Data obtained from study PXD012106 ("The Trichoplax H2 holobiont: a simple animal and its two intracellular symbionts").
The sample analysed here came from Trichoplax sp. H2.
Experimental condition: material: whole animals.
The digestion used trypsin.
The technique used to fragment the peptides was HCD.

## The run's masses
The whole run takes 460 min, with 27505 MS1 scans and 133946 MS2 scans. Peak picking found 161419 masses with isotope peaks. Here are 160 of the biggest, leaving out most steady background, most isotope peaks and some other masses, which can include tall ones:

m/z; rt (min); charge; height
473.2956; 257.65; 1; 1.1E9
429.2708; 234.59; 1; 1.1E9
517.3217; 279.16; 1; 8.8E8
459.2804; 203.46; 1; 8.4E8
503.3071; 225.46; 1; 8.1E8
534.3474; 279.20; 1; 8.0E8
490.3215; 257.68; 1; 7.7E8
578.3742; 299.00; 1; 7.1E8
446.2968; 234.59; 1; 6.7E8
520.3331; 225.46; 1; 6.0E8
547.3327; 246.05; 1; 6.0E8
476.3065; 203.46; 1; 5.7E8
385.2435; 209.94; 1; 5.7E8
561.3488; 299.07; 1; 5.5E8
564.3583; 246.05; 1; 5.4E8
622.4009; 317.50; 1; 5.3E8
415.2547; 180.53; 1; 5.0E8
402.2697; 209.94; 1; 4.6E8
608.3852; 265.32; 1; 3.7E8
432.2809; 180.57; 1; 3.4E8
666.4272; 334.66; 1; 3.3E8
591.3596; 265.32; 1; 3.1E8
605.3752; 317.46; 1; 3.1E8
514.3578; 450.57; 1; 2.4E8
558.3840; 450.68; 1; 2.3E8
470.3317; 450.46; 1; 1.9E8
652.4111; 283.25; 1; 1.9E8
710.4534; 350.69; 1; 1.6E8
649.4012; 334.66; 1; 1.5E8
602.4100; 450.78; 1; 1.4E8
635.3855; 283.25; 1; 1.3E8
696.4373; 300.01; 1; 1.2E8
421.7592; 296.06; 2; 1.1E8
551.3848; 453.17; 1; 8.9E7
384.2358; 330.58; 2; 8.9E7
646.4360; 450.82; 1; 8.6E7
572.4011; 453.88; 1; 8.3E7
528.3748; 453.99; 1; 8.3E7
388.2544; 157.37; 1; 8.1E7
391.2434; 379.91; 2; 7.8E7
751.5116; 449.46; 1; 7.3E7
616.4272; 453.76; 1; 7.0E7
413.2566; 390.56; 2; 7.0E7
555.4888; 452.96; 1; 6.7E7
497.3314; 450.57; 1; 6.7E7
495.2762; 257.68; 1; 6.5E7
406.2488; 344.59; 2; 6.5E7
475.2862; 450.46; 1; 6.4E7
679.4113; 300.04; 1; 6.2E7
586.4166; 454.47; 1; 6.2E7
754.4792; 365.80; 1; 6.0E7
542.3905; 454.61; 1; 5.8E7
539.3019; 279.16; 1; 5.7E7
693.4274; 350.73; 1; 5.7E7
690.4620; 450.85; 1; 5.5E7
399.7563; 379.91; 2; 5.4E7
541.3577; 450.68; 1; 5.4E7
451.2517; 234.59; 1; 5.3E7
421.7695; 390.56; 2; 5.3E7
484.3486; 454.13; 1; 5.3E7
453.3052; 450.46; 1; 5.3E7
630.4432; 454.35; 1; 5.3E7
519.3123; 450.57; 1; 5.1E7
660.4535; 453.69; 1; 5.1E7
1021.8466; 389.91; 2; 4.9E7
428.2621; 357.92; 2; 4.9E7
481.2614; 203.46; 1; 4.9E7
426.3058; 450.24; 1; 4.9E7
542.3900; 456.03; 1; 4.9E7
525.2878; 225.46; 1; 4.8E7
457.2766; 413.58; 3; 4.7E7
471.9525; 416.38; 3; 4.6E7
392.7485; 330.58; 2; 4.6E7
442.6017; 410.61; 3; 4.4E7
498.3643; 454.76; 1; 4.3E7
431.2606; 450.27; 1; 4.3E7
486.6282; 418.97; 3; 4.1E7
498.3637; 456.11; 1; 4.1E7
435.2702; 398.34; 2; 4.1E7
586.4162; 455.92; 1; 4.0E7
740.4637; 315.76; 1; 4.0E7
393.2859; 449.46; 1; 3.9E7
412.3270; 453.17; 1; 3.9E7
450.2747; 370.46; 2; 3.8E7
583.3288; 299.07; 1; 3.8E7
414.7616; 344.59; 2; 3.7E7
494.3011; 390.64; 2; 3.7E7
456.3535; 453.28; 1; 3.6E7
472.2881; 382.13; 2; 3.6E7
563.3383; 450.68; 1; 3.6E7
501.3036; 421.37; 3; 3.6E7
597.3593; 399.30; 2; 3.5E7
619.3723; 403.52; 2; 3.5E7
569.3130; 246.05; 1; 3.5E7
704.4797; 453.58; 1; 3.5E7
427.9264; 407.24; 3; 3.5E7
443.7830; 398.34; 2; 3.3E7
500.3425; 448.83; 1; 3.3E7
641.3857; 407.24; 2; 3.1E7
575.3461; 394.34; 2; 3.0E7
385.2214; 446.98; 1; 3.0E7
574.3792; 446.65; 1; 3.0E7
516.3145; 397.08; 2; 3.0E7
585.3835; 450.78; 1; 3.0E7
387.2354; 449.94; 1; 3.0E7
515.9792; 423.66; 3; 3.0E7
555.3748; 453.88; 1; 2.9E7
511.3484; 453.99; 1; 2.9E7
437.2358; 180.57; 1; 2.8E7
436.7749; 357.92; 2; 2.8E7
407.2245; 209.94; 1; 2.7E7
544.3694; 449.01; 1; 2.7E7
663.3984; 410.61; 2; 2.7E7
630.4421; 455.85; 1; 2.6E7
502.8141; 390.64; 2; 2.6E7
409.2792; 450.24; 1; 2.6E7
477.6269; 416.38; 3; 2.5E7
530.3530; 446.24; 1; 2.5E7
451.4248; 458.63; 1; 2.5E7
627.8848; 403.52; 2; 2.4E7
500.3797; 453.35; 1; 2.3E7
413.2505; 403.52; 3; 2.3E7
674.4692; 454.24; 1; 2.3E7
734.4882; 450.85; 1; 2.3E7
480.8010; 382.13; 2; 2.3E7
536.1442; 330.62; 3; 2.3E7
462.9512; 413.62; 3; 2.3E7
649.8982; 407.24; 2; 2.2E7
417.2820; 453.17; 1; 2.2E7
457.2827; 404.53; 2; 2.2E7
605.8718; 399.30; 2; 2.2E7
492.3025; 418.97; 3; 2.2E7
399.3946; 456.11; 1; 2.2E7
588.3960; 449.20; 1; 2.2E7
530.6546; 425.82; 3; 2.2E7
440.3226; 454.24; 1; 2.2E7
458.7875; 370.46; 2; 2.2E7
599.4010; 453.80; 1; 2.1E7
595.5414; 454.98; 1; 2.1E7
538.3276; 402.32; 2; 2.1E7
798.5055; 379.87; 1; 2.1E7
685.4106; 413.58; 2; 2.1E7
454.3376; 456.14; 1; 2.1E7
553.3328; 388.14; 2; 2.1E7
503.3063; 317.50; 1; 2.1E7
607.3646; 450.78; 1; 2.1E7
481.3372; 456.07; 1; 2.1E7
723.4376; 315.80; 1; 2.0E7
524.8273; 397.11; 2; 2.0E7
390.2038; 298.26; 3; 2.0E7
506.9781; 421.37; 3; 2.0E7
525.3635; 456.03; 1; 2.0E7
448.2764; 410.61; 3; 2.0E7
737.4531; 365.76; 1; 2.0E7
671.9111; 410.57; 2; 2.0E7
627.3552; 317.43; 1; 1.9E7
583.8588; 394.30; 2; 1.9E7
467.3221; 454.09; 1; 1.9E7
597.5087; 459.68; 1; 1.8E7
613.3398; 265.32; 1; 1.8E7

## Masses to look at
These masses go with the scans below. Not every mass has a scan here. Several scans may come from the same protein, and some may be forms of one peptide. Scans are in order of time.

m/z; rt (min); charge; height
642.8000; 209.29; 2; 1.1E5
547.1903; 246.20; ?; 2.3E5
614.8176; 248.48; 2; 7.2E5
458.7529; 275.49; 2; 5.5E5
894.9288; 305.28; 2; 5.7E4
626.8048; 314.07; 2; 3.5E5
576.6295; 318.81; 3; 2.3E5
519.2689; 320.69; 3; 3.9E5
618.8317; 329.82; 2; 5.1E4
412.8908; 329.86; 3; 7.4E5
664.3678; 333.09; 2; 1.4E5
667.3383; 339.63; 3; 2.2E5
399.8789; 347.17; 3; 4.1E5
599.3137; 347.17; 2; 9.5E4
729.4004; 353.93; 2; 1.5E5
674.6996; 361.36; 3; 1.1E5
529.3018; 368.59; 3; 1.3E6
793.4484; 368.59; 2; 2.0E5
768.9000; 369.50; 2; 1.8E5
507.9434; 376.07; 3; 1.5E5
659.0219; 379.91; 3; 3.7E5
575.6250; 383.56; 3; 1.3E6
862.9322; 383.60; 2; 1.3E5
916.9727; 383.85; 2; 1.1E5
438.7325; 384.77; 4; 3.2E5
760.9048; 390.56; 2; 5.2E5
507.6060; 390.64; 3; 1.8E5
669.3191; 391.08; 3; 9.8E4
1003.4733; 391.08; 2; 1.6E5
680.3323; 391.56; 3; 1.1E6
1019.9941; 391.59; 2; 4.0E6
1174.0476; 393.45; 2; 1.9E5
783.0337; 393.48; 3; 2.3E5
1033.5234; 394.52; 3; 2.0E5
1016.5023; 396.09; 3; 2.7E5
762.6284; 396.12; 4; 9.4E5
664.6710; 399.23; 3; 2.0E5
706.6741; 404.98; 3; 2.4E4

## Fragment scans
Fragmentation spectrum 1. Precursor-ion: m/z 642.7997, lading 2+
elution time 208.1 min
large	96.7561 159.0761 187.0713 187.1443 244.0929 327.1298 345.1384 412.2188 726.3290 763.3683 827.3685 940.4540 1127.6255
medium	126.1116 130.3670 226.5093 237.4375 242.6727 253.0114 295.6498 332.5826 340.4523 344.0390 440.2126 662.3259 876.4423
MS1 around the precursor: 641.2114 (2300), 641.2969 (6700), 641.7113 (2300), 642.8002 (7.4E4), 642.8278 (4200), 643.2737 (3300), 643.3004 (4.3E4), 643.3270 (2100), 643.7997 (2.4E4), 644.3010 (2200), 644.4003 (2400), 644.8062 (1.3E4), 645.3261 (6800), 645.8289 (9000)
Fragment annotation: 159.0761 -> a2, 187.0713 -> b2, 244.0929 -> b3, 327.1298 -> b4-H2O, 345.1384 -> b4, 440.2126 -> b5-H2O, 662.3259 -> y6-CH4SO, 726.3290 -> y6, 827.3685 -> y7, 940.4540 -> y8
Peptide call: DAGTITGM(+15.99)TVM(+15.99)R
Confidence: fairly confident

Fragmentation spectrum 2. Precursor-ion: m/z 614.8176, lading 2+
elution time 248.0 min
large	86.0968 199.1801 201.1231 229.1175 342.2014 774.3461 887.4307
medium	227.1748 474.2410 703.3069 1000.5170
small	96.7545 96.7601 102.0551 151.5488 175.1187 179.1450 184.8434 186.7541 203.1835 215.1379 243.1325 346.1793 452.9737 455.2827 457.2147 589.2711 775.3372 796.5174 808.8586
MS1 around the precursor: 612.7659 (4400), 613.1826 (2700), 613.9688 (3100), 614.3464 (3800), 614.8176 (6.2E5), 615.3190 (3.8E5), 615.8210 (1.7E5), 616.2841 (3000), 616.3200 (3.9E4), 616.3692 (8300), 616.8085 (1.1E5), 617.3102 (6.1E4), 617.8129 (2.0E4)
Fragment annotation: 86.0968 -> immonium L/I, 102.0551 -> immonium E, 175.1187 -> y1, 199.1801 -> int II-CO, 201.1231 -> a2, 215.1379 -> int EI-CO, 227.1748 -> int II, 229.1175 -> b2, 243.1325 -> int EI, 342.2014 -> b3, 346.1793 -> y3, 455.2827 -> b4, 457.2147 -> y4-NH3, 474.2410 -> y4, 589.2711 -> y5, 703.3069 -> y6, 774.3461 -> y7, 887.4307 -> y8, 1000.5170 -> y9
Peptide call: VEIIANDQGNR
Confidence: confident

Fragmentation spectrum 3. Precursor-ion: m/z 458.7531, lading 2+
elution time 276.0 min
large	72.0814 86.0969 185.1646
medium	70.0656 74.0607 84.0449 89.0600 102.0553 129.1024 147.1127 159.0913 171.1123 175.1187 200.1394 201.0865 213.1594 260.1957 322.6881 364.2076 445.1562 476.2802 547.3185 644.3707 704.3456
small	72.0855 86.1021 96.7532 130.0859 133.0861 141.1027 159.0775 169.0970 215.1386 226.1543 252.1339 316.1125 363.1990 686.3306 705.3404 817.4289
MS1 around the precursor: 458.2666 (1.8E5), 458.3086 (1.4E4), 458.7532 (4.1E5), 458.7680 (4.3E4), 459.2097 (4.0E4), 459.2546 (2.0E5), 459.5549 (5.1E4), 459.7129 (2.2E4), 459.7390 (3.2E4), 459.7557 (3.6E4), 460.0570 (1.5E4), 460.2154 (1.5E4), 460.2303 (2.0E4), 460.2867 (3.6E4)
Fragment annotation: 72.0814 -> immonium V, 84.0449 -> immonium E-H2O, 86.0969 -> immonium L/I, 102.0553 -> immonium E, 129.1024 -> y1-H2O, 130.0859 -> y1-NH3, 147.1127 -> y1, 185.1646 -> a2, 201.0865 -> int AE, 213.1594 -> b2, 260.1957 -> y2, 316.1125 -> int EDA, 445.1562 -> int EDAE, 686.3306 -> y6-H2O, 704.3456 -> y6, 817.4289 -> y7
Peptide call: VLEDAELK
Confidence: confident
Likely also present: LGTPALTSR [z=2] - 171.1123 -> b2, 175.1187 -> y1, 363.1990 -> y3, 476.2802 -> y4, 547.3185 -> y5, 644.3707 -> y6

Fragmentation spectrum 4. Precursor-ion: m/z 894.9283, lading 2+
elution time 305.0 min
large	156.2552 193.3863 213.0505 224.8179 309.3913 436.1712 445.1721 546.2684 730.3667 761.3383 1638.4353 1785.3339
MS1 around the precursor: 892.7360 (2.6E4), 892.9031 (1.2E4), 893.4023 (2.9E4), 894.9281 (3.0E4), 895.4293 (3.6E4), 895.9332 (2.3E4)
Fragment annotation: 445.1721 -> b4, 546.2684 -> y4
Peptide call: (-17.03)-QFEGINKEVNTNQER
Confidence: tentative

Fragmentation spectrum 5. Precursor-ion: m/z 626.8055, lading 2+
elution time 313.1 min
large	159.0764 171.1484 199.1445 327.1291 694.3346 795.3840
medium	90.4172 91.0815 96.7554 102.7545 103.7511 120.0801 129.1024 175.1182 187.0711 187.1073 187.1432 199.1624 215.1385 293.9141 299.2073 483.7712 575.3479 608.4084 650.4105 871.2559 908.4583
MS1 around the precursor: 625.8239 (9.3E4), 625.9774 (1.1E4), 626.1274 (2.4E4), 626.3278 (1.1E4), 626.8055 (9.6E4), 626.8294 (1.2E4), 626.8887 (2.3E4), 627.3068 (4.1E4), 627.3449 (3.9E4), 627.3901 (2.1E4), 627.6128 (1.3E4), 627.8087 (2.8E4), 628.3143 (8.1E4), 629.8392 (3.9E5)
Against scan 1, the neutral mass is about 31.99 Da lighter. Shared peaks include scan 1's b2. Moved by the same mass: scan 1's y6 to 694.3346, y7 to 795.3840, y8 to 908.4583.
Fragment annotation: 159.0764 -> a2, 175.1182 -> y1, 187.0711 -> b2, 187.1432 -> int TI-CO, 215.1385 -> int TI, 327.1291 -> b4-H2O, 694.3346 -> y6, 795.3840 -> y7, 908.4583 -> y8
Peptide call: DAGTITGMTVMR
Confidence: fairly confident

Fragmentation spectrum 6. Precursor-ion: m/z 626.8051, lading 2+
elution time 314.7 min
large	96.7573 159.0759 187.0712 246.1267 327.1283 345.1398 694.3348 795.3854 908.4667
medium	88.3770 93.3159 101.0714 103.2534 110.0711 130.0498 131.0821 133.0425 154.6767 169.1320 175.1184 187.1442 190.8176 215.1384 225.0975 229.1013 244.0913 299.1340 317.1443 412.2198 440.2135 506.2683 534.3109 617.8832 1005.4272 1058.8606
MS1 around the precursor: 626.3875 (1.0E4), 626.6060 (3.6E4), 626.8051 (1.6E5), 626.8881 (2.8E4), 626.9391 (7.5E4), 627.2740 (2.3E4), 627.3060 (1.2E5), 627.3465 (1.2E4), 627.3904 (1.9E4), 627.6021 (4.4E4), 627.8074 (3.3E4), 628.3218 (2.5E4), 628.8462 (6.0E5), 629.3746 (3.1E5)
Same precursor as scan 5, but 2 min later. Shared peaks include scan 5's b2, y1, y6, y7 and y8.
Fragment annotation: 159.0759 -> a2, 175.1184 -> y1, 187.0712 -> b2, 187.1442 -> int TI-CO, 215.1384 -> int TI, 244.0913 -> b3, 317.1443 -> a4, 327.1283 -> b4-H2O, 345.1398 -> b4, 440.2135 -> b5-H2O, 506.2683 -> y4, 694.3348 -> y6, 795.3854 -> y7, 908.4667 -> y8
Peptide call: DAGTITGMTVMR
Confidence: confident

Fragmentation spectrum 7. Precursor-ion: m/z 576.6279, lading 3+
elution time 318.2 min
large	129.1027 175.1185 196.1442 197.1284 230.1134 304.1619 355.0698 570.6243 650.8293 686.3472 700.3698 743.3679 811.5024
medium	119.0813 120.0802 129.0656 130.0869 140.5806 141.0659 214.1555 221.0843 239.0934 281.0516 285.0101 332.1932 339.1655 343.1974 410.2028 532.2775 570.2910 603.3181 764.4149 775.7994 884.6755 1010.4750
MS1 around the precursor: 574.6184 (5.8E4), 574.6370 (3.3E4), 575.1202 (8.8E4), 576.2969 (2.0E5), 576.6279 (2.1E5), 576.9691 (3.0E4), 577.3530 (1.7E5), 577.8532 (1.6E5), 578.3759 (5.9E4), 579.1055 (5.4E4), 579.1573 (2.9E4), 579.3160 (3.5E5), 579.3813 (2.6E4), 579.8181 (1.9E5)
Fragment annotation: 175.1185 -> y1, 214.1555 -> a2, 304.1619 -> y2, 339.1655 -> b3-NH3, 410.2028 -> b4-NH3, 532.2775 -> y4, 570.2910 -> parent-H2O+++, 570.6243 -> parent-NH3+++, 603.3181 -> y5, 650.8293 -> y11++, 686.3472 -> y12++, 700.3698 -> y6, 743.3679 -> y13++, 1010.4750 -> b9-NH3
Peptide call: QINAVERDTPAVEER via the M+1 peak
Confidence: confident

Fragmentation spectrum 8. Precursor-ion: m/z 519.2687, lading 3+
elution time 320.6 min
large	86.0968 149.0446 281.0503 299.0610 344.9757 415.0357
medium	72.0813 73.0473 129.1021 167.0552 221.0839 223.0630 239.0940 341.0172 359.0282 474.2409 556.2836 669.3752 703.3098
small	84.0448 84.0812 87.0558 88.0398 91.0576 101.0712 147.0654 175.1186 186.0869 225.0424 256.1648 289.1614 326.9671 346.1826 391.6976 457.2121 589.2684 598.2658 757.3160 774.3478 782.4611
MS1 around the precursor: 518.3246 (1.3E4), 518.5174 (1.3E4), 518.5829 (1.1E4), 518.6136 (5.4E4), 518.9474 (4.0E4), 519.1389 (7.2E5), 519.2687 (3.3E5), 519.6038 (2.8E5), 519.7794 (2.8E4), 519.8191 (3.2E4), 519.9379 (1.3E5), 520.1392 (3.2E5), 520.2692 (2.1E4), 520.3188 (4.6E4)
Compared with scan 2, the neutral mass is about 327.16 Da heavier. The peaks in common include scan 2's y1, y3, y4, y5, y6 and y7. Moved by the same mass: scan 2's b2 to 556.2836 (b5 here).
Fragment annotation: 72.0813 -> immonium V, 84.0448 -> immonium E-H2O, 86.0968 -> immonium L/I, 87.0558 -> a1, 88.0398 -> immonium D, 101.0712 -> immonium Q, 175.1186 -> y1, 289.1614 -> y2, 346.1826 -> y3, 457.2121 -> y4-NH3, 474.2409 -> y4, 556.2836 -> b5, 589.2684 -> y5, 703.3098 -> y6, 757.3160 -> y7-NH3, 774.3478 -> y7
Peptide call: NGRVEIIANDQGNR
Confidence: confident

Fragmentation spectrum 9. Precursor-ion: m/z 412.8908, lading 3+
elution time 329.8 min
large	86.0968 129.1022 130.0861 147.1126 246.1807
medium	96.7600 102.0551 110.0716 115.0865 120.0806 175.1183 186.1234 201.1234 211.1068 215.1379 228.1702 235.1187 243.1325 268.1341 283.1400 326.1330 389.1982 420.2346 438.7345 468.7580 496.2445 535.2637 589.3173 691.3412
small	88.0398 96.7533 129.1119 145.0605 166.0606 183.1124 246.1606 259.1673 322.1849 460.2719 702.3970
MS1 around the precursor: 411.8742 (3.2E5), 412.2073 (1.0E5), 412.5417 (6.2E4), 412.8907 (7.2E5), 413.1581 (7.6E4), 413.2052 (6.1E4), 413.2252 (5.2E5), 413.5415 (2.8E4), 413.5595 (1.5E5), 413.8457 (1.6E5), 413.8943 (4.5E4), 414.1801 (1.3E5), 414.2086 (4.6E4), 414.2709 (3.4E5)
Fragment annotation: 86.0968 -> immonium L/I, 88.0398 -> a1, 102.0551 -> immonium E, 110.0716 -> immonium H, 129.1022 -> y1-H2O, 130.0861 -> y1-NH3, 145.0605 -> a2, 147.1126 -> y1, 186.1234 -> int GK, 215.1379 -> int IE-CO, 228.1702 -> y2-H2O, 235.1187 -> int PH, 243.1325 -> int IE, 246.1807 -> y2, 268.1341 -> b5++, 283.1400 -> b3-H2O, 389.1982 -> b7++, 420.2346 -> y7++, 438.7345 -> b8++, 460.2719 -> y4, 468.7580 -> y8++, 496.2445 -> b9++, 535.2637 -> b5, 589.3173 -> y5, 691.3412 -> int PHIEVD, 702.3970 -> y6
Peptide call: N(+0.98)GKPHIEVDVK
Confidence: confident

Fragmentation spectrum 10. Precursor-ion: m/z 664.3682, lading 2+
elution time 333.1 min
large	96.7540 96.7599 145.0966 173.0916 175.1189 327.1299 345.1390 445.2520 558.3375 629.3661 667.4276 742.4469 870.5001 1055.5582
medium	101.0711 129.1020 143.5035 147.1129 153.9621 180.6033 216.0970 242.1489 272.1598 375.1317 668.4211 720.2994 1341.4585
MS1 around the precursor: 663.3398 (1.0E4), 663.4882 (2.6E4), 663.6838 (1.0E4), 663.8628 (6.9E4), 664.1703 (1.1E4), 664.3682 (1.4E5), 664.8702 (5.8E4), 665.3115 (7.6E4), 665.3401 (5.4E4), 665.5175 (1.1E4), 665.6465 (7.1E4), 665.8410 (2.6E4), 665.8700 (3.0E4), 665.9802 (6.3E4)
Fragment annotation: 101.0711 -> a1, 175.1189 -> y1, 216.0970 -> b2, 327.1299 -> b3-H2O, 345.1390 -> b3, 445.2520 -> y4, 558.3375 -> y5, 629.3661 -> y6, 742.4469 -> y7, 870.5001 -> y8
Peptide call: QSELQIALAAQR
Confidence: confident

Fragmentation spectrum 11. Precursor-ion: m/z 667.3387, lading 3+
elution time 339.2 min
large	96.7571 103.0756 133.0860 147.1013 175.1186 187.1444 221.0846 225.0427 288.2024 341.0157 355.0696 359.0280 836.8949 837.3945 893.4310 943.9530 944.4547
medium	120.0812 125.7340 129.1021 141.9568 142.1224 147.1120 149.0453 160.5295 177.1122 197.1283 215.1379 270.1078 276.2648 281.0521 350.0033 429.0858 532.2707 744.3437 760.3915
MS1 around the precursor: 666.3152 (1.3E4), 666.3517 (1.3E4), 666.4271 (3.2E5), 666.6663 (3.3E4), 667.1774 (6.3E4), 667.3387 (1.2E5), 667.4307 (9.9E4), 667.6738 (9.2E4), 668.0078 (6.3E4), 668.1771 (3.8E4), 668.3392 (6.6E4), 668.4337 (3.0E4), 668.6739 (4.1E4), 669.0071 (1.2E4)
Fragment annotation: 175.1186 -> y1, 187.1444 -> a2, 197.1283 -> b2-H2O, 215.1379 -> b2, 532.2707 -> y4, 744.3437 -> y6, 836.8949 -> y14++, 837.3945 -> y14++ 13C, 893.4310 -> y15++, 943.9530 -> y16++, 944.4547 -> y8
Peptide call: ITITNDQNRLSPDEIDR
Confidence: fairly confident

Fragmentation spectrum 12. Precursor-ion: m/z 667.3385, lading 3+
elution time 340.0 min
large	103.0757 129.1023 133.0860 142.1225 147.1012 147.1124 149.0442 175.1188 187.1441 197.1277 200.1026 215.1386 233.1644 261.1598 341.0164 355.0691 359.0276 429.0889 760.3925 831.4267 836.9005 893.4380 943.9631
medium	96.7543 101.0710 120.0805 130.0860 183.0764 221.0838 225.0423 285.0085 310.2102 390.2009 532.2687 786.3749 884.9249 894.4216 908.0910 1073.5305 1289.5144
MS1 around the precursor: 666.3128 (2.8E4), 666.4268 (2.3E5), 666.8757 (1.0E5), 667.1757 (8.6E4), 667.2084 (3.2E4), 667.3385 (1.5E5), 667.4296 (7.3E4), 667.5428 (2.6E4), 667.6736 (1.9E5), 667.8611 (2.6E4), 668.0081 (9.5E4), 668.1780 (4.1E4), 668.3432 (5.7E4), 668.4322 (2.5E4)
Same precursor as scan 11. Recurring here: scan 11's b2, y1, y4, y14++, y15++ and y16++.
Fragment annotation: 101.0710 -> immonium Q, 175.1188 -> y1, 187.1441 -> a2, 197.1277 -> b2-H2O, 215.1386 -> b2, 310.2102 -> b3-H2O, 532.2687 -> y4, 786.3749 -> y13++, 836.9005 -> y14++, 884.9249 -> y15-NH3++, 893.4380 -> y15++, 943.9631 -> y16++
Peptide call: ITITNDQNRLSPDEIDR
Confidence: fairly confident

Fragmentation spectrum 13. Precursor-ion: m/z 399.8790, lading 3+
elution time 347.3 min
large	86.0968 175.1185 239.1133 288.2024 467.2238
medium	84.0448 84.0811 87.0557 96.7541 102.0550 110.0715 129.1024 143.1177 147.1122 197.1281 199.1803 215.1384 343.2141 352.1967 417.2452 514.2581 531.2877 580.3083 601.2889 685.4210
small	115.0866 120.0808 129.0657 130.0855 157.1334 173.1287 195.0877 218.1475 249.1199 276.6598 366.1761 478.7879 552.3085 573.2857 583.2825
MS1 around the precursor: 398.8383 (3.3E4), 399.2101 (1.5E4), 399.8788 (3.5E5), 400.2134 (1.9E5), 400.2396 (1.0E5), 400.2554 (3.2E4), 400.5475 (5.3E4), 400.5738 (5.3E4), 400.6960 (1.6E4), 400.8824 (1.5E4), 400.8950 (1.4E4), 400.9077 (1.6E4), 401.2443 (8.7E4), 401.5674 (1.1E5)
Fragment annotation: 84.0448 -> immonium E-H2O, 86.0968 -> immonium L/I, 87.0557 -> immonium N, 102.0550 -> immonium E, 110.0715 -> immonium H, 175.1185 -> y1, 239.1133 -> b2, 288.2024 -> y2, 352.1967 -> b3, 366.1761 -> int HLD, 417.2452 -> y3, 467.2238 -> b4, 514.2581 -> y4-NH3, 531.2877 -> y4, 552.3085 -> a5, 580.3083 -> b5, 601.2889 -> y5-NH3
Peptide call: THLDLSNEIR
Confidence: confident

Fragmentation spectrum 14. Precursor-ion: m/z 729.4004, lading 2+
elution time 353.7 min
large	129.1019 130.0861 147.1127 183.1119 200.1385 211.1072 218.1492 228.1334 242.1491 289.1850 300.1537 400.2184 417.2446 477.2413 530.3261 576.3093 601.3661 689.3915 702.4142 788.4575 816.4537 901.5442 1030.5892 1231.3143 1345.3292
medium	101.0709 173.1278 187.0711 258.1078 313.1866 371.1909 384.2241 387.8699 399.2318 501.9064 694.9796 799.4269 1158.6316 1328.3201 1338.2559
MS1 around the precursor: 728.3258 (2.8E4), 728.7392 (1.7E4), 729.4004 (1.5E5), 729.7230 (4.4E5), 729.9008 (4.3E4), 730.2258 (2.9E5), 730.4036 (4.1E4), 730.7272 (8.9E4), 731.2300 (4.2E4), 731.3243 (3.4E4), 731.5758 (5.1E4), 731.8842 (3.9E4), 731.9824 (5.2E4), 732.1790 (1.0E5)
Fragment annotation: 101.0709 -> immonium Q, 187.0711 -> b2, 300.1537 -> b3, 371.1909 -> int EIQ, 477.2413 -> y5, 576.3093 -> y6, 689.3915 -> y7, 788.4575 -> y8, 901.5442 -> y9, 1030.5892 -> y10, 1158.6316 -> y11
Peptide call: GEIQEIVLVGGSTR
Confidence: confident

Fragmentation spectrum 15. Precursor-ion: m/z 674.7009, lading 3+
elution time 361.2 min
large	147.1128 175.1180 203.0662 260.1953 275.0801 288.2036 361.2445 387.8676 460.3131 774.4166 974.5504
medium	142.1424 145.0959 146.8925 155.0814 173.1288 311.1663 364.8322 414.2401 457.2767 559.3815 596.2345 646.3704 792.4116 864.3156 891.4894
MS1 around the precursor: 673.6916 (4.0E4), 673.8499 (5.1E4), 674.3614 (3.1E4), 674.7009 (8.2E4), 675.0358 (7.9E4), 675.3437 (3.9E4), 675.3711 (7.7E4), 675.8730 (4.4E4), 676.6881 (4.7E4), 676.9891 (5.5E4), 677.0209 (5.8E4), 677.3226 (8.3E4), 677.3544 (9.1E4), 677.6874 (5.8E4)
Fragment annotation: 147.1128 -> y1, 203.0662 -> int SD, 260.1953 -> y2, 361.2445 -> y3, 457.2767 -> b4, 460.3131 -> y4, 559.3815 -> y5, 774.4166 -> b7-H2O, 891.4894 -> b8
Peptide call: KSQIFSTVSDNQQVVTIK
Confidence: fairly confident

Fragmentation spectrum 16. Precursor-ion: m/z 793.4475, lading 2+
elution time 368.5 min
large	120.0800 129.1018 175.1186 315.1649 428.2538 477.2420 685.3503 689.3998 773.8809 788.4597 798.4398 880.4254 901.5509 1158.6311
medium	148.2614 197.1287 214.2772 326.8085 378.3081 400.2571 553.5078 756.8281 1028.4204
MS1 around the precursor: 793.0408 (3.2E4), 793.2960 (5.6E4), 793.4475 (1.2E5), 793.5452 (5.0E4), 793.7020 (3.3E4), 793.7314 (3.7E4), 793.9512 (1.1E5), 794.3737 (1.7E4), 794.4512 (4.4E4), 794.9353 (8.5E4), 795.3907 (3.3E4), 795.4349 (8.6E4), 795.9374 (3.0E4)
Compared with scan 14, this peptide measures about 128.09 Da heavier. The peaks in common include that scan's y5, y7, y8, y9 and y11. Moved by the same mass: that scan's b2 to 315.1649 (b3 here), b3 to 428.2538 (b4 here).
Fragment annotation: 175.1186 -> y1, 315.1649 -> b3, 400.2571 -> a4, 428.2538 -> b4, 477.2420 -> y5, 685.3503 -> b6, 689.3998 -> y7, 788.4597 -> y8, 798.4398 -> b7, 901.5509 -> y9, 1158.6311 -> y11
Peptide call: KGEIQEIVLVGGSTR
Confidence: confident

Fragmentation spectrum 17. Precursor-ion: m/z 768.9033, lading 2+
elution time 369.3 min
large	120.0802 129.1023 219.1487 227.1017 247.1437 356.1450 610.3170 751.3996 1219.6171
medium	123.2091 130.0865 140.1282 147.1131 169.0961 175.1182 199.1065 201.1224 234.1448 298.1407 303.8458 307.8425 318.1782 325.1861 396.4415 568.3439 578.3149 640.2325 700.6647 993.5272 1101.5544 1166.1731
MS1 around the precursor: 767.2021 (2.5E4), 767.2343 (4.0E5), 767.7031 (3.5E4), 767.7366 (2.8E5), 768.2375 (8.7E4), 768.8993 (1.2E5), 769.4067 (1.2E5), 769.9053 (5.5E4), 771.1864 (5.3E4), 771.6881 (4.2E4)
Fragment annotation: 120.0802 -> immonium F, 129.1023 -> y1-H2O, 130.0865 -> y1-NH3, 147.1131 -> y1, 169.0961 -> int AP, 199.1065 -> int PE-CO, 201.1224 -> int IS, 219.1487 -> a2, 227.1017 -> int PE, 234.1448 -> y2, 247.1437 -> b2, 298.1407 -> int APE, 318.1782 -> b3, 356.1450 -> int PEE, 578.3149 -> y11-CH4SO++, 610.3170 -> y11++, 751.3996 -> y7, 993.5272 -> y9, 1219.6171 -> y11
Peptide call: VFAPEEISAM(+15.99)VLSK
Confidence: fairly confident

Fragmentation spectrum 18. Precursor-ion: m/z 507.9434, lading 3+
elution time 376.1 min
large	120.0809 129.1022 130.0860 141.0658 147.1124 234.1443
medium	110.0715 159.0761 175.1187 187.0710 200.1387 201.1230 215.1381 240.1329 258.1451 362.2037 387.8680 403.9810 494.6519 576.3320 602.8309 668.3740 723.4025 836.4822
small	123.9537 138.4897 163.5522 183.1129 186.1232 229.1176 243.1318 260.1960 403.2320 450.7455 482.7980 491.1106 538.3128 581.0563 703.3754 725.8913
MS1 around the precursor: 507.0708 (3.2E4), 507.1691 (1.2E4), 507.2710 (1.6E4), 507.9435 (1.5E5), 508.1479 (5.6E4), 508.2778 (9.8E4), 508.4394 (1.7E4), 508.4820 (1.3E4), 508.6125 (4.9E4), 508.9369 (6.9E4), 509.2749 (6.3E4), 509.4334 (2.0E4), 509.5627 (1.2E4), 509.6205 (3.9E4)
Fragment annotation: 120.0809 -> immonium F, 129.1022 -> y1-H2O, 130.0860 -> y1-NH3, 147.1124 -> y1, 159.0761 -> a2, 187.0710 -> b2, 201.1230 -> int DL-CO, 215.1381 -> int TI, 229.1176 -> int DL, 234.1443 -> y2, 240.1329 -> int EK-H2O, 243.1318 -> int LE, 258.1451 -> int EK, 362.2037 -> y3, 482.7980 -> y8++, 538.3128 -> y9-H2O++, 576.3320 -> y5, 602.8309 -> y10-H2O++, 668.3740 -> y11++, 723.4025 -> y6, 725.8913 -> y12++, 836.4822 -> y7
Peptide call: ADLEEKLFTIQSK
Confidence: confident

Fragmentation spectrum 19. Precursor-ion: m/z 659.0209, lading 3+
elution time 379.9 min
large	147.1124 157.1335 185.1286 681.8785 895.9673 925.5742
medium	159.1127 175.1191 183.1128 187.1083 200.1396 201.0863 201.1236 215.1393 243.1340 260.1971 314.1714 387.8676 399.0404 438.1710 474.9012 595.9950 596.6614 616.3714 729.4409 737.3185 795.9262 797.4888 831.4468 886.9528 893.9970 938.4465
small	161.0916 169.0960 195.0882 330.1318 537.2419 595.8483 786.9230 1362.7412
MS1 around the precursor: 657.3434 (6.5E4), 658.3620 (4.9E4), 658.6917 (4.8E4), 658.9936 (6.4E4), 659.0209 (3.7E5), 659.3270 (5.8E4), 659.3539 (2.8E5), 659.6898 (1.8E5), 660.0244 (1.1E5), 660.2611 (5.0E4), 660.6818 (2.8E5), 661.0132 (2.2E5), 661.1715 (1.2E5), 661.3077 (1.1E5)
Fragment annotation: 147.1124 -> y1, 157.1335 -> a2, 185.1286 -> b2, 195.0882 -> int GH, 201.0863 -> int EA, 215.1393 -> int LE-CO, 243.1340 -> int LE, 260.1971 -> y2, 314.1714 -> b3, 330.1318 -> int EAE, 438.1710 -> int N(+0.98)GHQ, 595.8483 -> y10++, 616.3714 -> y5, 681.8785 -> y12++, 786.9230 -> y14-H2O++, 795.9262 -> y14++, 831.4468 -> y15++, 886.9528 -> y16-H2O++, 895.9673 -> y16++, 925.5742 -> y8, 1362.7412 -> y12
Peptide call: ALEAEVN(+0.98)GHQPVIENILK
Confidence: fairly confident

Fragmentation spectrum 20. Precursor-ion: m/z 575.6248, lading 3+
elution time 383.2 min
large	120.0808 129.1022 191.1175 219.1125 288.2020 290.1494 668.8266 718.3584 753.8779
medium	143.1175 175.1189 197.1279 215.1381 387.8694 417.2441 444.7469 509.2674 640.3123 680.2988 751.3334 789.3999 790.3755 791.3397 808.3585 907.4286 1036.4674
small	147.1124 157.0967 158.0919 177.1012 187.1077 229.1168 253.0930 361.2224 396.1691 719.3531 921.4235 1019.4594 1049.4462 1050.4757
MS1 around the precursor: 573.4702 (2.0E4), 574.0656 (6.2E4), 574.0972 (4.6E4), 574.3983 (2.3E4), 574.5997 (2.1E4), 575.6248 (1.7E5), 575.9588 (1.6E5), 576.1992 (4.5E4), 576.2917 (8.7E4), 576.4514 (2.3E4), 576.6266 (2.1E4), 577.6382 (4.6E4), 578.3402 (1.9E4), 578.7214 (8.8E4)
Fragment annotation: 120.0808 -> immonium F, 129.1022 -> int VG-CO, 157.0967 -> int VG, 158.0919 -> y1-NH3, 175.1189 -> y1, 191.1175 -> a2, 219.1125 -> b2, 288.2020 -> y2, 290.1494 -> b3, 417.2441 -> y3, 444.7469 -> y7++, 509.2674 -> y8++, 640.3123 -> y10++, 668.8266 -> y11++, 718.3584 -> y12++, 753.8779 -> y13++, 789.3999 -> y14++
Peptide call: FAAVGFDESLRDELR
Confidence: confident

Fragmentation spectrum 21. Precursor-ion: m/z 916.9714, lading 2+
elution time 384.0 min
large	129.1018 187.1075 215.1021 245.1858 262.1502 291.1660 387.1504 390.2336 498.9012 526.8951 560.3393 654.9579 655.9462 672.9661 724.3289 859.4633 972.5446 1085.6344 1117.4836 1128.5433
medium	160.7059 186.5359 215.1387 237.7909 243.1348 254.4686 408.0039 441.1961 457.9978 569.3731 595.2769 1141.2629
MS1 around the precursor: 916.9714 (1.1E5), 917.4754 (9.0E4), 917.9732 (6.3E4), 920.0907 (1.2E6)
Fragment annotation: 129.1018 -> y1-H2O, 187.1075 -> a2, 215.1021 -> b2, 291.1660 -> y3, 387.1504 -> b4, 390.2336 -> y4, 560.3393 -> y6, 859.4633 -> y9, 972.5446 -> y10, 1085.6344 -> y11
Peptide call: DVGDVDFLINNAGIVSGK
Confidence: fairly confident

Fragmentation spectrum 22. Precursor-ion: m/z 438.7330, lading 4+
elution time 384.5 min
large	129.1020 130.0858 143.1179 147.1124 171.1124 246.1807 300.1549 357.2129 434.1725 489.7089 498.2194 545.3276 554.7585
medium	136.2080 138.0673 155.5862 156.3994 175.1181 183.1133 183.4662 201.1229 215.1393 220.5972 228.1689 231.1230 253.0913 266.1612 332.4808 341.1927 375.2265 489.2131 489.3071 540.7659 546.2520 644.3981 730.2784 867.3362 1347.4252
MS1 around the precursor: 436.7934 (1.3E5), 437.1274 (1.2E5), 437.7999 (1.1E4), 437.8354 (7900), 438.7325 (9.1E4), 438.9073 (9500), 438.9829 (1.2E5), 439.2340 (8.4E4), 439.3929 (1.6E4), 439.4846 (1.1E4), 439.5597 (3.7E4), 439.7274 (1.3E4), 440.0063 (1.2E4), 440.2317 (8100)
Fragment annotation: 129.1020 -> y1-H2O, 130.0858 -> y1-NH3, 143.1179 -> int GL-CO, 147.1124 -> y1, 171.1124 -> int GL, 228.1689 -> y2-H2O, 246.1807 -> y2, 253.0913 -> int HD, 266.1612 -> b2, 300.1549 -> int GLE, 332.4808 -> b8+++, 357.2129 -> y3-H2O, 375.2265 -> y3, 489.2131 -> b8-H2O++, 489.7089 -> b8-NH3++, 498.2194 -> b8++, 545.3276 -> y5, 546.2520 -> b9-NH3++, 554.7585 -> b9++, 644.3981 -> y6
Peptide call: KHDSFQHDLVGLEVK
Confidence: confident

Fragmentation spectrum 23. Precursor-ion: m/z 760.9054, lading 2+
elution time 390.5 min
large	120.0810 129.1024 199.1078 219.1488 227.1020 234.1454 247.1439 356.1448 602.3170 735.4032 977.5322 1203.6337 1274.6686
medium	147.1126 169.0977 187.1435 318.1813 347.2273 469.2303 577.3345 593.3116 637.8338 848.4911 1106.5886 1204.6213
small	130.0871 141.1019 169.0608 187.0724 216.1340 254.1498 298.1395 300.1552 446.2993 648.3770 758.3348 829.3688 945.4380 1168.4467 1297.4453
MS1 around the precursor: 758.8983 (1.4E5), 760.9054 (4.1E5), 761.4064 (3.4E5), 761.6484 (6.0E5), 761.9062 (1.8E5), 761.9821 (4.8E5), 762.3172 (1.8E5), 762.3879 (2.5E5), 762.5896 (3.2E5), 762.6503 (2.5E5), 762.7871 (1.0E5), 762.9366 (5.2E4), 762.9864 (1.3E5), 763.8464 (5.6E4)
Relative to scan 17, this peptide measures about 16.00 Da lighter. Recurring here: that scan's b2, b3, y1 and y2. Moved by the same mass, divided by the ion's charge: scan 17's y7 to 735.4032, y9 to 977.5322, y11 to 1203.6337, y11++ to 602.3170.
Fragment annotation: 120.0810 -> immonium F, 129.1024 -> y1-H2O, 130.0871 -> y1-NH3, 141.1019 -> int AP-CO, 147.1126 -> y1, 169.0977 -> int AP, 199.1078 -> int PE-CO, 216.1340 -> y2-H2O, 219.1488 -> a2, 227.1020 -> int PE, 234.1454 -> y2, 247.1439 -> b2, 298.1395 -> int APE, 318.1813 -> b3, 347.2273 -> y3, 356.1448 -> int PEE, 446.2993 -> y4, 469.2303 -> int PEEI, 577.3345 -> y5, 593.3116 -> y11-H2O++, 602.3170 -> y11++, 637.8338 -> y12++, 648.3770 -> y6, 735.4032 -> y7, 848.4911 -> y8, 977.5322 -> y9, 1106.5886 -> y10, 1203.6337 -> y11, 1274.6686 -> y12
Peptide call: VFAPEEISAMVLSK
Confidence: confident

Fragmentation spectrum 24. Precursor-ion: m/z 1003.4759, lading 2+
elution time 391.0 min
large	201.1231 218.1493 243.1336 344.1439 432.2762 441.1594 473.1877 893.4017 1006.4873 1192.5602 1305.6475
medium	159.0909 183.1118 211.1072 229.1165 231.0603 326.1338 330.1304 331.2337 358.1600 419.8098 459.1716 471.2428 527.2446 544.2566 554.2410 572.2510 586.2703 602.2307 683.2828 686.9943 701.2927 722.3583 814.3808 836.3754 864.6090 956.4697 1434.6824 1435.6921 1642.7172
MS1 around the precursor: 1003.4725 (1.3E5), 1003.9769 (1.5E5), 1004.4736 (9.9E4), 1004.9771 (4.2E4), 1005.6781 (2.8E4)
Fragment annotation: 159.0909 -> immonium W, 201.1231 -> a2, 211.1072 -> b2-H2O, 218.1493 -> y2, 229.1165 -> b2, 231.0603 -> int DD, 243.1336 -> int LE, 326.1338 -> b3-H2O, 330.1304 -> int VDD, 331.2337 -> y3, 344.1439 -> b3, 358.1600 -> int DLE, 432.2762 -> y4, 441.1594 -> b4-H2O, 459.1716 -> b4, 471.2428 -> int DLEL, 473.1877 -> int DDLE, 544.2566 -> a5, 554.2410 -> b5-H2O, 572.2510 -> b5, 683.2828 -> b6-H2O, 701.2927 -> b6, 814.3808 -> b7, 836.3754 -> y7, 893.4017 -> y8, 1006.4873 -> y9, 1192.5602 -> y10, 1305.6475 -> y11, 1434.6824 -> y12, 1435.6921 -> y12 13C
Peptide call: EVDDLELWLGDC(+57.02)ETIAK
Confidence: confident

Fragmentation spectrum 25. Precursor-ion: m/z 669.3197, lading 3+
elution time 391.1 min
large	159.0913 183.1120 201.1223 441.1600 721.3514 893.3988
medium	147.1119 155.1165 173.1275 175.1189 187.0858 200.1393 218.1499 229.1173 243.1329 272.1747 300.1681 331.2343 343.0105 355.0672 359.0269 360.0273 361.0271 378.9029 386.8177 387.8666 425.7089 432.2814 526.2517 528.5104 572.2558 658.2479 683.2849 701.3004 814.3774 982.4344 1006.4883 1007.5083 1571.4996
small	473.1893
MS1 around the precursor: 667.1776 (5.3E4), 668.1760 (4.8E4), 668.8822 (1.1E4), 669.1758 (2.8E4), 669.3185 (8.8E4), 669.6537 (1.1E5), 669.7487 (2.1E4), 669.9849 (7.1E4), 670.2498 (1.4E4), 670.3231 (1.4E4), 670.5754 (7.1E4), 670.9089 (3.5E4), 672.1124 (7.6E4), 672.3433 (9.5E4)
The same neutral mass as scan 24, in a different charge state and at about the same time. Shared peaks include scan 24's b5, b6, b7, y2, y3, y4, y8 and y9.
Fragment annotation: 147.1119 -> y1, 159.0913 -> immonium W, 200.1393 -> y2-H2O, 201.1223 -> a2, 218.1499 -> y2, 229.1173 -> b2, 243.1329 -> int LE, 272.1747 -> int LW-CO, 300.1681 -> int LW, 331.2343 -> y3, 432.2814 -> y4, 441.1600 -> b4-H2O, 473.1893 -> int DDLE, 572.2558 -> b5, 683.2849 -> b6-H2O, 701.3004 -> b6, 721.3514 -> y6, 814.3774 -> b7, 893.3988 -> y8, 982.4344 -> b8-H2O, 1006.4883 -> y9
Peptide call: EVDDLELWLGDC(+57.02)ETIAK
Confidence: confident

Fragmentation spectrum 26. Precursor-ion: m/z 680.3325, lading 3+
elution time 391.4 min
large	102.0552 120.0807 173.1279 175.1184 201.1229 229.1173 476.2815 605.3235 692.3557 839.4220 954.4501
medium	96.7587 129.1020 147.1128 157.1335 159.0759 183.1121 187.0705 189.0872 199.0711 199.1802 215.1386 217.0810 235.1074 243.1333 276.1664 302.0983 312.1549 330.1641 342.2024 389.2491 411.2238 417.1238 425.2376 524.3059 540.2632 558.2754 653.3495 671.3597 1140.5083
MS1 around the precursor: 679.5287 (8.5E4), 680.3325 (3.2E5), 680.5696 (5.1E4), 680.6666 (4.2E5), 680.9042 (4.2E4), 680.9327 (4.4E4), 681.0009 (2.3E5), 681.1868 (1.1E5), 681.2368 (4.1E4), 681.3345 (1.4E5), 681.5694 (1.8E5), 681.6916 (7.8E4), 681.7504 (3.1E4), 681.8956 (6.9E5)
Fragment annotation: 102.0552 -> immonium E, 120.0807 -> immonium F, 159.0759 -> int GE-CO, 175.1184 -> y1, 187.0705 -> int GE, 189.0872 -> int ES-CO, 199.0711 -> int ES-H2O, 201.1229 -> a2, 215.1386 -> int LT, 217.0810 -> int ES, 229.1173 -> b2, 235.1074 -> int FS, 243.1333 -> int EI, 276.1664 -> y2, 302.0983 -> int DGE, 312.1549 -> int IES-H2O, 330.1641 -> int IES, 342.2024 -> b3, 389.2491 -> y3, 417.1238 -> int DGED, 476.2815 -> y4, 540.2632 -> b5-H2O, 558.2754 -> b5, 605.3235 -> y5, 653.3495 -> b6-H2O, 671.3597 -> b6, 692.3557 -> y6, 839.4220 -> y7, 954.4501 -> y8, 1140.5083 -> y10
Peptide call: VEIESLLDGEDFSESLTR
Confidence: confident

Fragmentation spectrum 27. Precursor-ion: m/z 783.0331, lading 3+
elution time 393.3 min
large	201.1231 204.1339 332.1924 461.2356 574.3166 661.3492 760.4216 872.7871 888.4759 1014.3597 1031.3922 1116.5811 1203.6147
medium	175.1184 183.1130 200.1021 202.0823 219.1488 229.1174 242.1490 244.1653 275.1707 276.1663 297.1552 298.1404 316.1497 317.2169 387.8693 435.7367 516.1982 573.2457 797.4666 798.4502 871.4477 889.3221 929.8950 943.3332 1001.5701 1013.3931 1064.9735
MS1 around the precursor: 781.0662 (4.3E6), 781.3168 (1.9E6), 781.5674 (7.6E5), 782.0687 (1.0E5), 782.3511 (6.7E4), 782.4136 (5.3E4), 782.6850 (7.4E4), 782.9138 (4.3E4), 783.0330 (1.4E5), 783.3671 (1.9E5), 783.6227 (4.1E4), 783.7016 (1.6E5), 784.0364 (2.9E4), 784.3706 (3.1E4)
Fragment annotation: 183.1130 -> int LS-H2O, 201.1231 -> int LS, 202.0823 -> b2, 204.1339 -> y2, 229.1174 -> int DI, 242.1490 -> int LQ, 275.1707 -> y3, 298.1404 -> int LSD-H2O, 316.1497 -> int LSD, 332.1924 -> y4, 435.7367 -> y9-H2O++, 461.2356 -> y5, 574.3166 -> y6, 661.3492 -> y7, 760.4216 -> y8, 871.4477 -> y9-NH3, 888.4759 -> y9, 889.3221 -> b8, 943.3332 -> b9-NH3, 1001.5701 -> y10, 1013.3931 -> b10-H2O, 1014.3597 -> b10-NH3, 1031.3922 -> b10, 1116.5811 -> y11, 1203.6147 -> y12
Peptide call: SNDNDDIDAALSDLQVSLEGAGK
Confidence: confident

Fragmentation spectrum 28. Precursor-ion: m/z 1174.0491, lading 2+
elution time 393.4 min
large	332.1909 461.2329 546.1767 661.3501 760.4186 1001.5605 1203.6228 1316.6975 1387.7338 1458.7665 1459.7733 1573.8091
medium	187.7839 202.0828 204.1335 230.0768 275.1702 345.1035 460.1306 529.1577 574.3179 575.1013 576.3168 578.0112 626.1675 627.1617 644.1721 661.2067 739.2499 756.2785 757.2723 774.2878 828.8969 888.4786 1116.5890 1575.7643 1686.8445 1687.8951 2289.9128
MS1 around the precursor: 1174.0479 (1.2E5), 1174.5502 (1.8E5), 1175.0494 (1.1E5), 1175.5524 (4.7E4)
Same neutral mass as scan 27, in a different charge state and at about the same time. Recurring here: scan 27's y5, y6, y7, y8, y9, y10, y11 and y12.
Fragment annotation: 202.0828 -> b2, 204.1335 -> y2, 230.0768 -> int ND, 275.1702 -> y3, 332.1909 -> y4, 345.1035 -> int DND, 460.1306 -> int DNDD, 461.2329 -> y5, 529.1577 -> b5-NH3, 546.1767 -> b5, 574.3179 -> y6, 644.1721 -> b6-NH3, 661.2067 -> b6, 661.3501 -> y7, 756.2785 -> b7-H2O, 757.2723 -> b7-NH3, 760.4186 -> y8, 774.2878 -> b7, 888.4786 -> y9, 1001.5605 -> y10, 1116.5890 -> y11, 1203.6228 -> y12, 1316.6975 -> y13, 1387.7338 -> y14, 1458.7665 -> y15, 1459.7733 -> y15 13C, 1573.8091 -> y16
Peptide call: SNDNDDIDAALSDLQVSLEGAGK
Confidence: confident

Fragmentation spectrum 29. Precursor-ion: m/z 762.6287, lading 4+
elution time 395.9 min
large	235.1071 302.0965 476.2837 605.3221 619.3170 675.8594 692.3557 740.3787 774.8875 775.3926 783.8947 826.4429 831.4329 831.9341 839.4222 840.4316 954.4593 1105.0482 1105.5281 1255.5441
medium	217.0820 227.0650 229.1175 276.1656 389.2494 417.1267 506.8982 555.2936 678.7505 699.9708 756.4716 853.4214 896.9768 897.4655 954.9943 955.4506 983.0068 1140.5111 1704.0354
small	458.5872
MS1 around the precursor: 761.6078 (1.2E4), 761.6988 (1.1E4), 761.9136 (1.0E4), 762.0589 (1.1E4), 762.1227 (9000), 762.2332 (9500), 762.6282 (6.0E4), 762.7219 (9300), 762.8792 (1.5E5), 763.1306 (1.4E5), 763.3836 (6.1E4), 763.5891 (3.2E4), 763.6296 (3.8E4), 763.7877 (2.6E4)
Relative to scan 26, this peptide measures about 1008.51 Da heavier. Shared peaks include that scan's y2, y3, y4, y5, y6, y7, y8 and y10.
Fragment annotation: 217.0820 -> int ES, 229.1175 -> int VE, 235.1071 -> int FS, 276.1656 -> y2, 302.0965 -> int DGE, 389.2494 -> y3, 417.1267 -> int DGED, 476.2837 -> y4, 605.3221 -> y5, 619.3170 -> b11++, 675.8594 -> b12++, 692.3557 -> y6, 740.3787 -> b13++, 774.8875 -> b14-H2O++, 775.3926 -> b14-NH3++, 783.8947 -> b14++, 831.4329 -> b15-H2O++, 831.9341 -> b15-NH3++, 839.4222 -> y7, 840.4316 -> b15++, 853.4214 -> b8, 896.9768 -> b16++, 954.4593 -> y8, 983.0068 -> b18++, 1105.0482 -> b20++, 1140.5111 -> y10, 1255.5441 -> y11
Peptide call: ALSSQHQTRVEIESLLDGEDFSESLTR
Confidence: confident

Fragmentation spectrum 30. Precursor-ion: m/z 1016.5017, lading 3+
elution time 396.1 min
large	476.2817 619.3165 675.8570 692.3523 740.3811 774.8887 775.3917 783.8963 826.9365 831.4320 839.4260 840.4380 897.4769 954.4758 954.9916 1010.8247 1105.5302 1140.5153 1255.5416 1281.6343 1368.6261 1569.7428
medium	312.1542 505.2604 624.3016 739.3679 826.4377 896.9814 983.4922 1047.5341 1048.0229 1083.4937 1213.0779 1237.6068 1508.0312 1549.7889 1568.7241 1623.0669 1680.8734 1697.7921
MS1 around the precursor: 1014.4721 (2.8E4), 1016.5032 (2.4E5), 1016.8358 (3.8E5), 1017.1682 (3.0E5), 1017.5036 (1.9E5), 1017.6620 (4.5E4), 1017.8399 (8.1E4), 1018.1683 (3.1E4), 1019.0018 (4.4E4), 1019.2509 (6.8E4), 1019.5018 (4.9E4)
The same neutral mass as scan 29, in a different charge state and at about the same time. The peaks in common include scan 29's b14++, b15++, b16++, y4, y6, y7, y10 and y11.
Fragment annotation: 476.2817 -> y4, 505.2604 -> b9++, 619.3165 -> b11++, 624.3016 -> b6, 675.8570 -> b12++, 692.3523 -> y6, 740.3811 -> b13++, 774.8887 -> b14-H2O++, 775.3917 -> b14-NH3++, 783.8963 -> b14++, 831.4320 -> b15-H2O++, 839.4260 -> y7, 840.4380 -> b15++, 896.9814 -> b16++, 1010.8247 -> parent-NH3+++, 1047.5341 -> b19++, 1083.4937 -> y9, 1140.5153 -> y10, 1213.0779 -> b22-H2O++, 1255.5416 -> y11, 1368.6261 -> y12, 1568.7241 -> y14, 1697.7921 -> y15
Peptide call: ALSSQHQTRVEIESLLDGEDFSESLTR
Confidence: confident

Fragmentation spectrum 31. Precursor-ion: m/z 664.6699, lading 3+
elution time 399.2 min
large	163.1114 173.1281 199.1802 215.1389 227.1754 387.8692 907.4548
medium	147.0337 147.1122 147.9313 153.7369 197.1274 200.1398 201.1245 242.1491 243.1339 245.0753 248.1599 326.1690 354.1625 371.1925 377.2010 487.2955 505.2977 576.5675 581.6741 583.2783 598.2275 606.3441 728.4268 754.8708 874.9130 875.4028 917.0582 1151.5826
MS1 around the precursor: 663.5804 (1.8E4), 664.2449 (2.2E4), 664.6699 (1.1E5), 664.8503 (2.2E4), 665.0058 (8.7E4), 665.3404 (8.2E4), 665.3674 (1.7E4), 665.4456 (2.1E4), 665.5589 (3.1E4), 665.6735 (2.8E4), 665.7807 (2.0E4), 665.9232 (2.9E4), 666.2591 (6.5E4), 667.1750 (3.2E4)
Fragment annotation: 147.1122 -> y1, 199.1802 -> a2, 215.1389 -> int EL-CO, 227.1754 -> b2, 242.1491 -> int LQ, 243.1339 -> int EL, 245.0753 -> int ED, 248.1599 -> y2, 371.1925 -> int LQE, 377.2010 -> y3, 487.2955 -> y4-H2O, 505.2977 -> y4, 606.3441 -> y5, 754.8708 -> y12++, 874.9130 -> y14-NH3++, 907.4548 -> y7, 1151.5826 -> y9
Peptide call: ILQELEDMIDWTKETK
Confidence: confident

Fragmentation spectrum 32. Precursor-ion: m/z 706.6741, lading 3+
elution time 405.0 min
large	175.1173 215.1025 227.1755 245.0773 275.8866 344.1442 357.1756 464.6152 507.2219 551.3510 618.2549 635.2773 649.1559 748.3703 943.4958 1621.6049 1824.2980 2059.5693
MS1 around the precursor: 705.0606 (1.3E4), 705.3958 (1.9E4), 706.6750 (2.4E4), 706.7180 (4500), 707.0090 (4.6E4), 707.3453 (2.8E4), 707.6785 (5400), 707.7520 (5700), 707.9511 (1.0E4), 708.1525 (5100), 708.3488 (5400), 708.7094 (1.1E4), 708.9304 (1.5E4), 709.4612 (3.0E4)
Fragment annotation: 215.1025 -> b2, 344.1442 -> b3, 357.1756 -> int VQE, 507.2219 -> y4, 618.2549 -> y5-NH3, 635.2773 -> y5, 748.3703 -> y6
Peptide call: VDEIVQEWEELLQAC(+57.02)EK
Confidence: fairly confident

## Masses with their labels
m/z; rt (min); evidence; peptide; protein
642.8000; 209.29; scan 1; DAGTITGM(+15.99)TVM(+15.99)R; Endoplasmic reticulum chaperone BIP (B3RNC0)
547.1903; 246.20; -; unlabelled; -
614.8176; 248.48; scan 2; VEIIANDQGNR; Endoplasmic reticulum chaperone BIP (B3RNC0)
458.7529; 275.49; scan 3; VLEDAELK; Endoplasmic reticulum chaperone BIP (B3RNC0)
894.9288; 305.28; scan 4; (-17.03)-QFEGINKEVNTNQER (uncertain); Spectrin beta chain (B3SAT8), if the peptide is right
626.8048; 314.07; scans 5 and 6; DAGTITGMTVMR; Endoplasmic reticulum chaperone BIP (B3RNC0)
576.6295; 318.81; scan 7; QINAVERDTPAVEER via the M+1 peak; Spectrin beta chain (B3SAT8)
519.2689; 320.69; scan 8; NGRVEIIANDQGNR; Endoplasmic reticulum chaperone BIP (B3RNC0)
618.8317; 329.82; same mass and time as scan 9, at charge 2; N(+0.98)GKPHIEVDVK; Endoplasmic reticulum chaperone BIP (B3RNC0)
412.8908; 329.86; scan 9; N(+0.98)GKPHIEVDVK; Endoplasmic reticulum chaperone BIP (B3RNC0)
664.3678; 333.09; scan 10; QSELQIALAAQR; Spectrin beta chain (B3SAT8)
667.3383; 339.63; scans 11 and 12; ITITNDQNRLSPDEIDR; Endoplasmic reticulum chaperone BIP (B3RNC0)
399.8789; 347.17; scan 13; THLDLSNEIR; Spectrin beta chain (B3SAT8)
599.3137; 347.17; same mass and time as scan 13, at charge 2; THLDLSNEIR; Spectrin beta chain (B3SAT8)
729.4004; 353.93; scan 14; GEIQEIVLVGGSTR; Endoplasmic reticulum chaperone BIP (B3RNC0)
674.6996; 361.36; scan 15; KSQIFSTVSDNQQVVTIK; Endoplasmic reticulum chaperone BIP (B3RNC0)
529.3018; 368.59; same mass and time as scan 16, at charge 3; KGEIQEIVLVGGSTR; Endoplasmic reticulum chaperone BIP (B3RNC0)
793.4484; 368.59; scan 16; KGEIQEIVLVGGSTR; Endoplasmic reticulum chaperone BIP (B3RNC0)
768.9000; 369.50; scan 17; VFAPEEISAM(+15.99)VLSK; Endoplasmic reticulum chaperone BIP (B3RNC0)
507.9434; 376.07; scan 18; ADLEEKLFTIQSK; Spectrin beta chain (B3SAT8)
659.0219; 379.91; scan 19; ALEAEVN(+0.98)GHQPVIENILK; Spectrin beta chain (B3SAT8)
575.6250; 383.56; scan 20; FAAVGFDESLRDELR; Epidermal retinol dehydrogenase 2 (B3SD14)
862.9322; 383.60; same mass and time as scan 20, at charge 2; FAAVGFDESLRDELR; Epidermal retinol dehydrogenase 2 (B3SD14)
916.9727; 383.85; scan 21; DVGDVDFLINNAGIVSGK; Epidermal retinol dehydrogenase 2 (B3SD14)
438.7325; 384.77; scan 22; KHDSFQHDLVGLEVK; Spectrin beta chain (B3SAT8)
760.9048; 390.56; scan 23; VFAPEEISAMVLSK; Endoplasmic reticulum chaperone BIP (B3RNC0)
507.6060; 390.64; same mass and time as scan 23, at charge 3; VFAPEEISAMVLSK; Endoplasmic reticulum chaperone BIP (B3RNC0)
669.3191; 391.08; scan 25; EVDDLELWLGDC(+57.02)ETIAK; Spectrin beta chain (B3SAT8)
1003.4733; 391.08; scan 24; EVDDLELWLGDC(+57.02)ETIAK; Spectrin beta chain (B3SAT8)
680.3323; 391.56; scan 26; VEIESLLDGEDFSESLTR; Endoplasmic reticulum chaperone BIP (B3RNC0)
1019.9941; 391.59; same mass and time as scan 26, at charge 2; VEIESLLDGEDFSESLTR; Endoplasmic reticulum chaperone BIP (B3RNC0)
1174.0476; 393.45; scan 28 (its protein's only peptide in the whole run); SNDNDDIDAALSDLQVSLEGAGK; PH domain-containing protein (B3SCN6) (rests on one peptide)
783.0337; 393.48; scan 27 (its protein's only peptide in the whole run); SNDNDDIDAALSDLQVSLEGAGK; PH domain-containing protein (B3SCN6) (rests on one peptide)
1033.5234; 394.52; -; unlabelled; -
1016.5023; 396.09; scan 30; ALSSQHQTRVEIESLLDGEDFSESLTR; Endoplasmic reticulum chaperone BIP (B3RNC0)
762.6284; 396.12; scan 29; ALSSQHQTRVEIESLLDGEDFSESLTR; Endoplasmic reticulum chaperone BIP (B3RNC0)
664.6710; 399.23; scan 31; ILQELEDMIDWTKETK; Spectrin beta chain (B3SAT8)
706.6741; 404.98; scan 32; VDEIVQEWEELLQAC(+57.02)EK; Spectrin beta chain (B3SAT8)

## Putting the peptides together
- Scans 1, 2, 3, 5, 6, 8, 9, 11, 12, 14, 15, 16, 17, 23, 26, 29 and 30: 12 peptides of Endoplasmic reticulum chaperone BIP (TRIADDRAFT_63625, B3RNC0, Trichoplax adhaerens). These scans cover residues 49-62, 125-135, 140-153, 187-198, 299-325, 346-368, 448-465 and 525-541 of its 666 residues.
- Scans 7, 10, 13, 18, 19, 22, 24, 25, 31 and 32: 9 peptides of Spectrin beta chain (TRIADDRAFT_32414, B3SAT8, Trichoplax adhaerens). These scans cover residues 336-348, 509-524, 663-680, 766-775, 978-992, 1123-1139, 1686-1702, 1825-1839 and 2039-2050 of its 2211 residues. Scan 4 may belong here too.
- Scans 20 and 21: 2 peptides of Epidermal retinol dehydrogenase 2 (TRIADDRAFT_62171, B3SD14, Trichoplax adhaerens). These scans cover residues 112-129 and 192-206 of its 309 residues.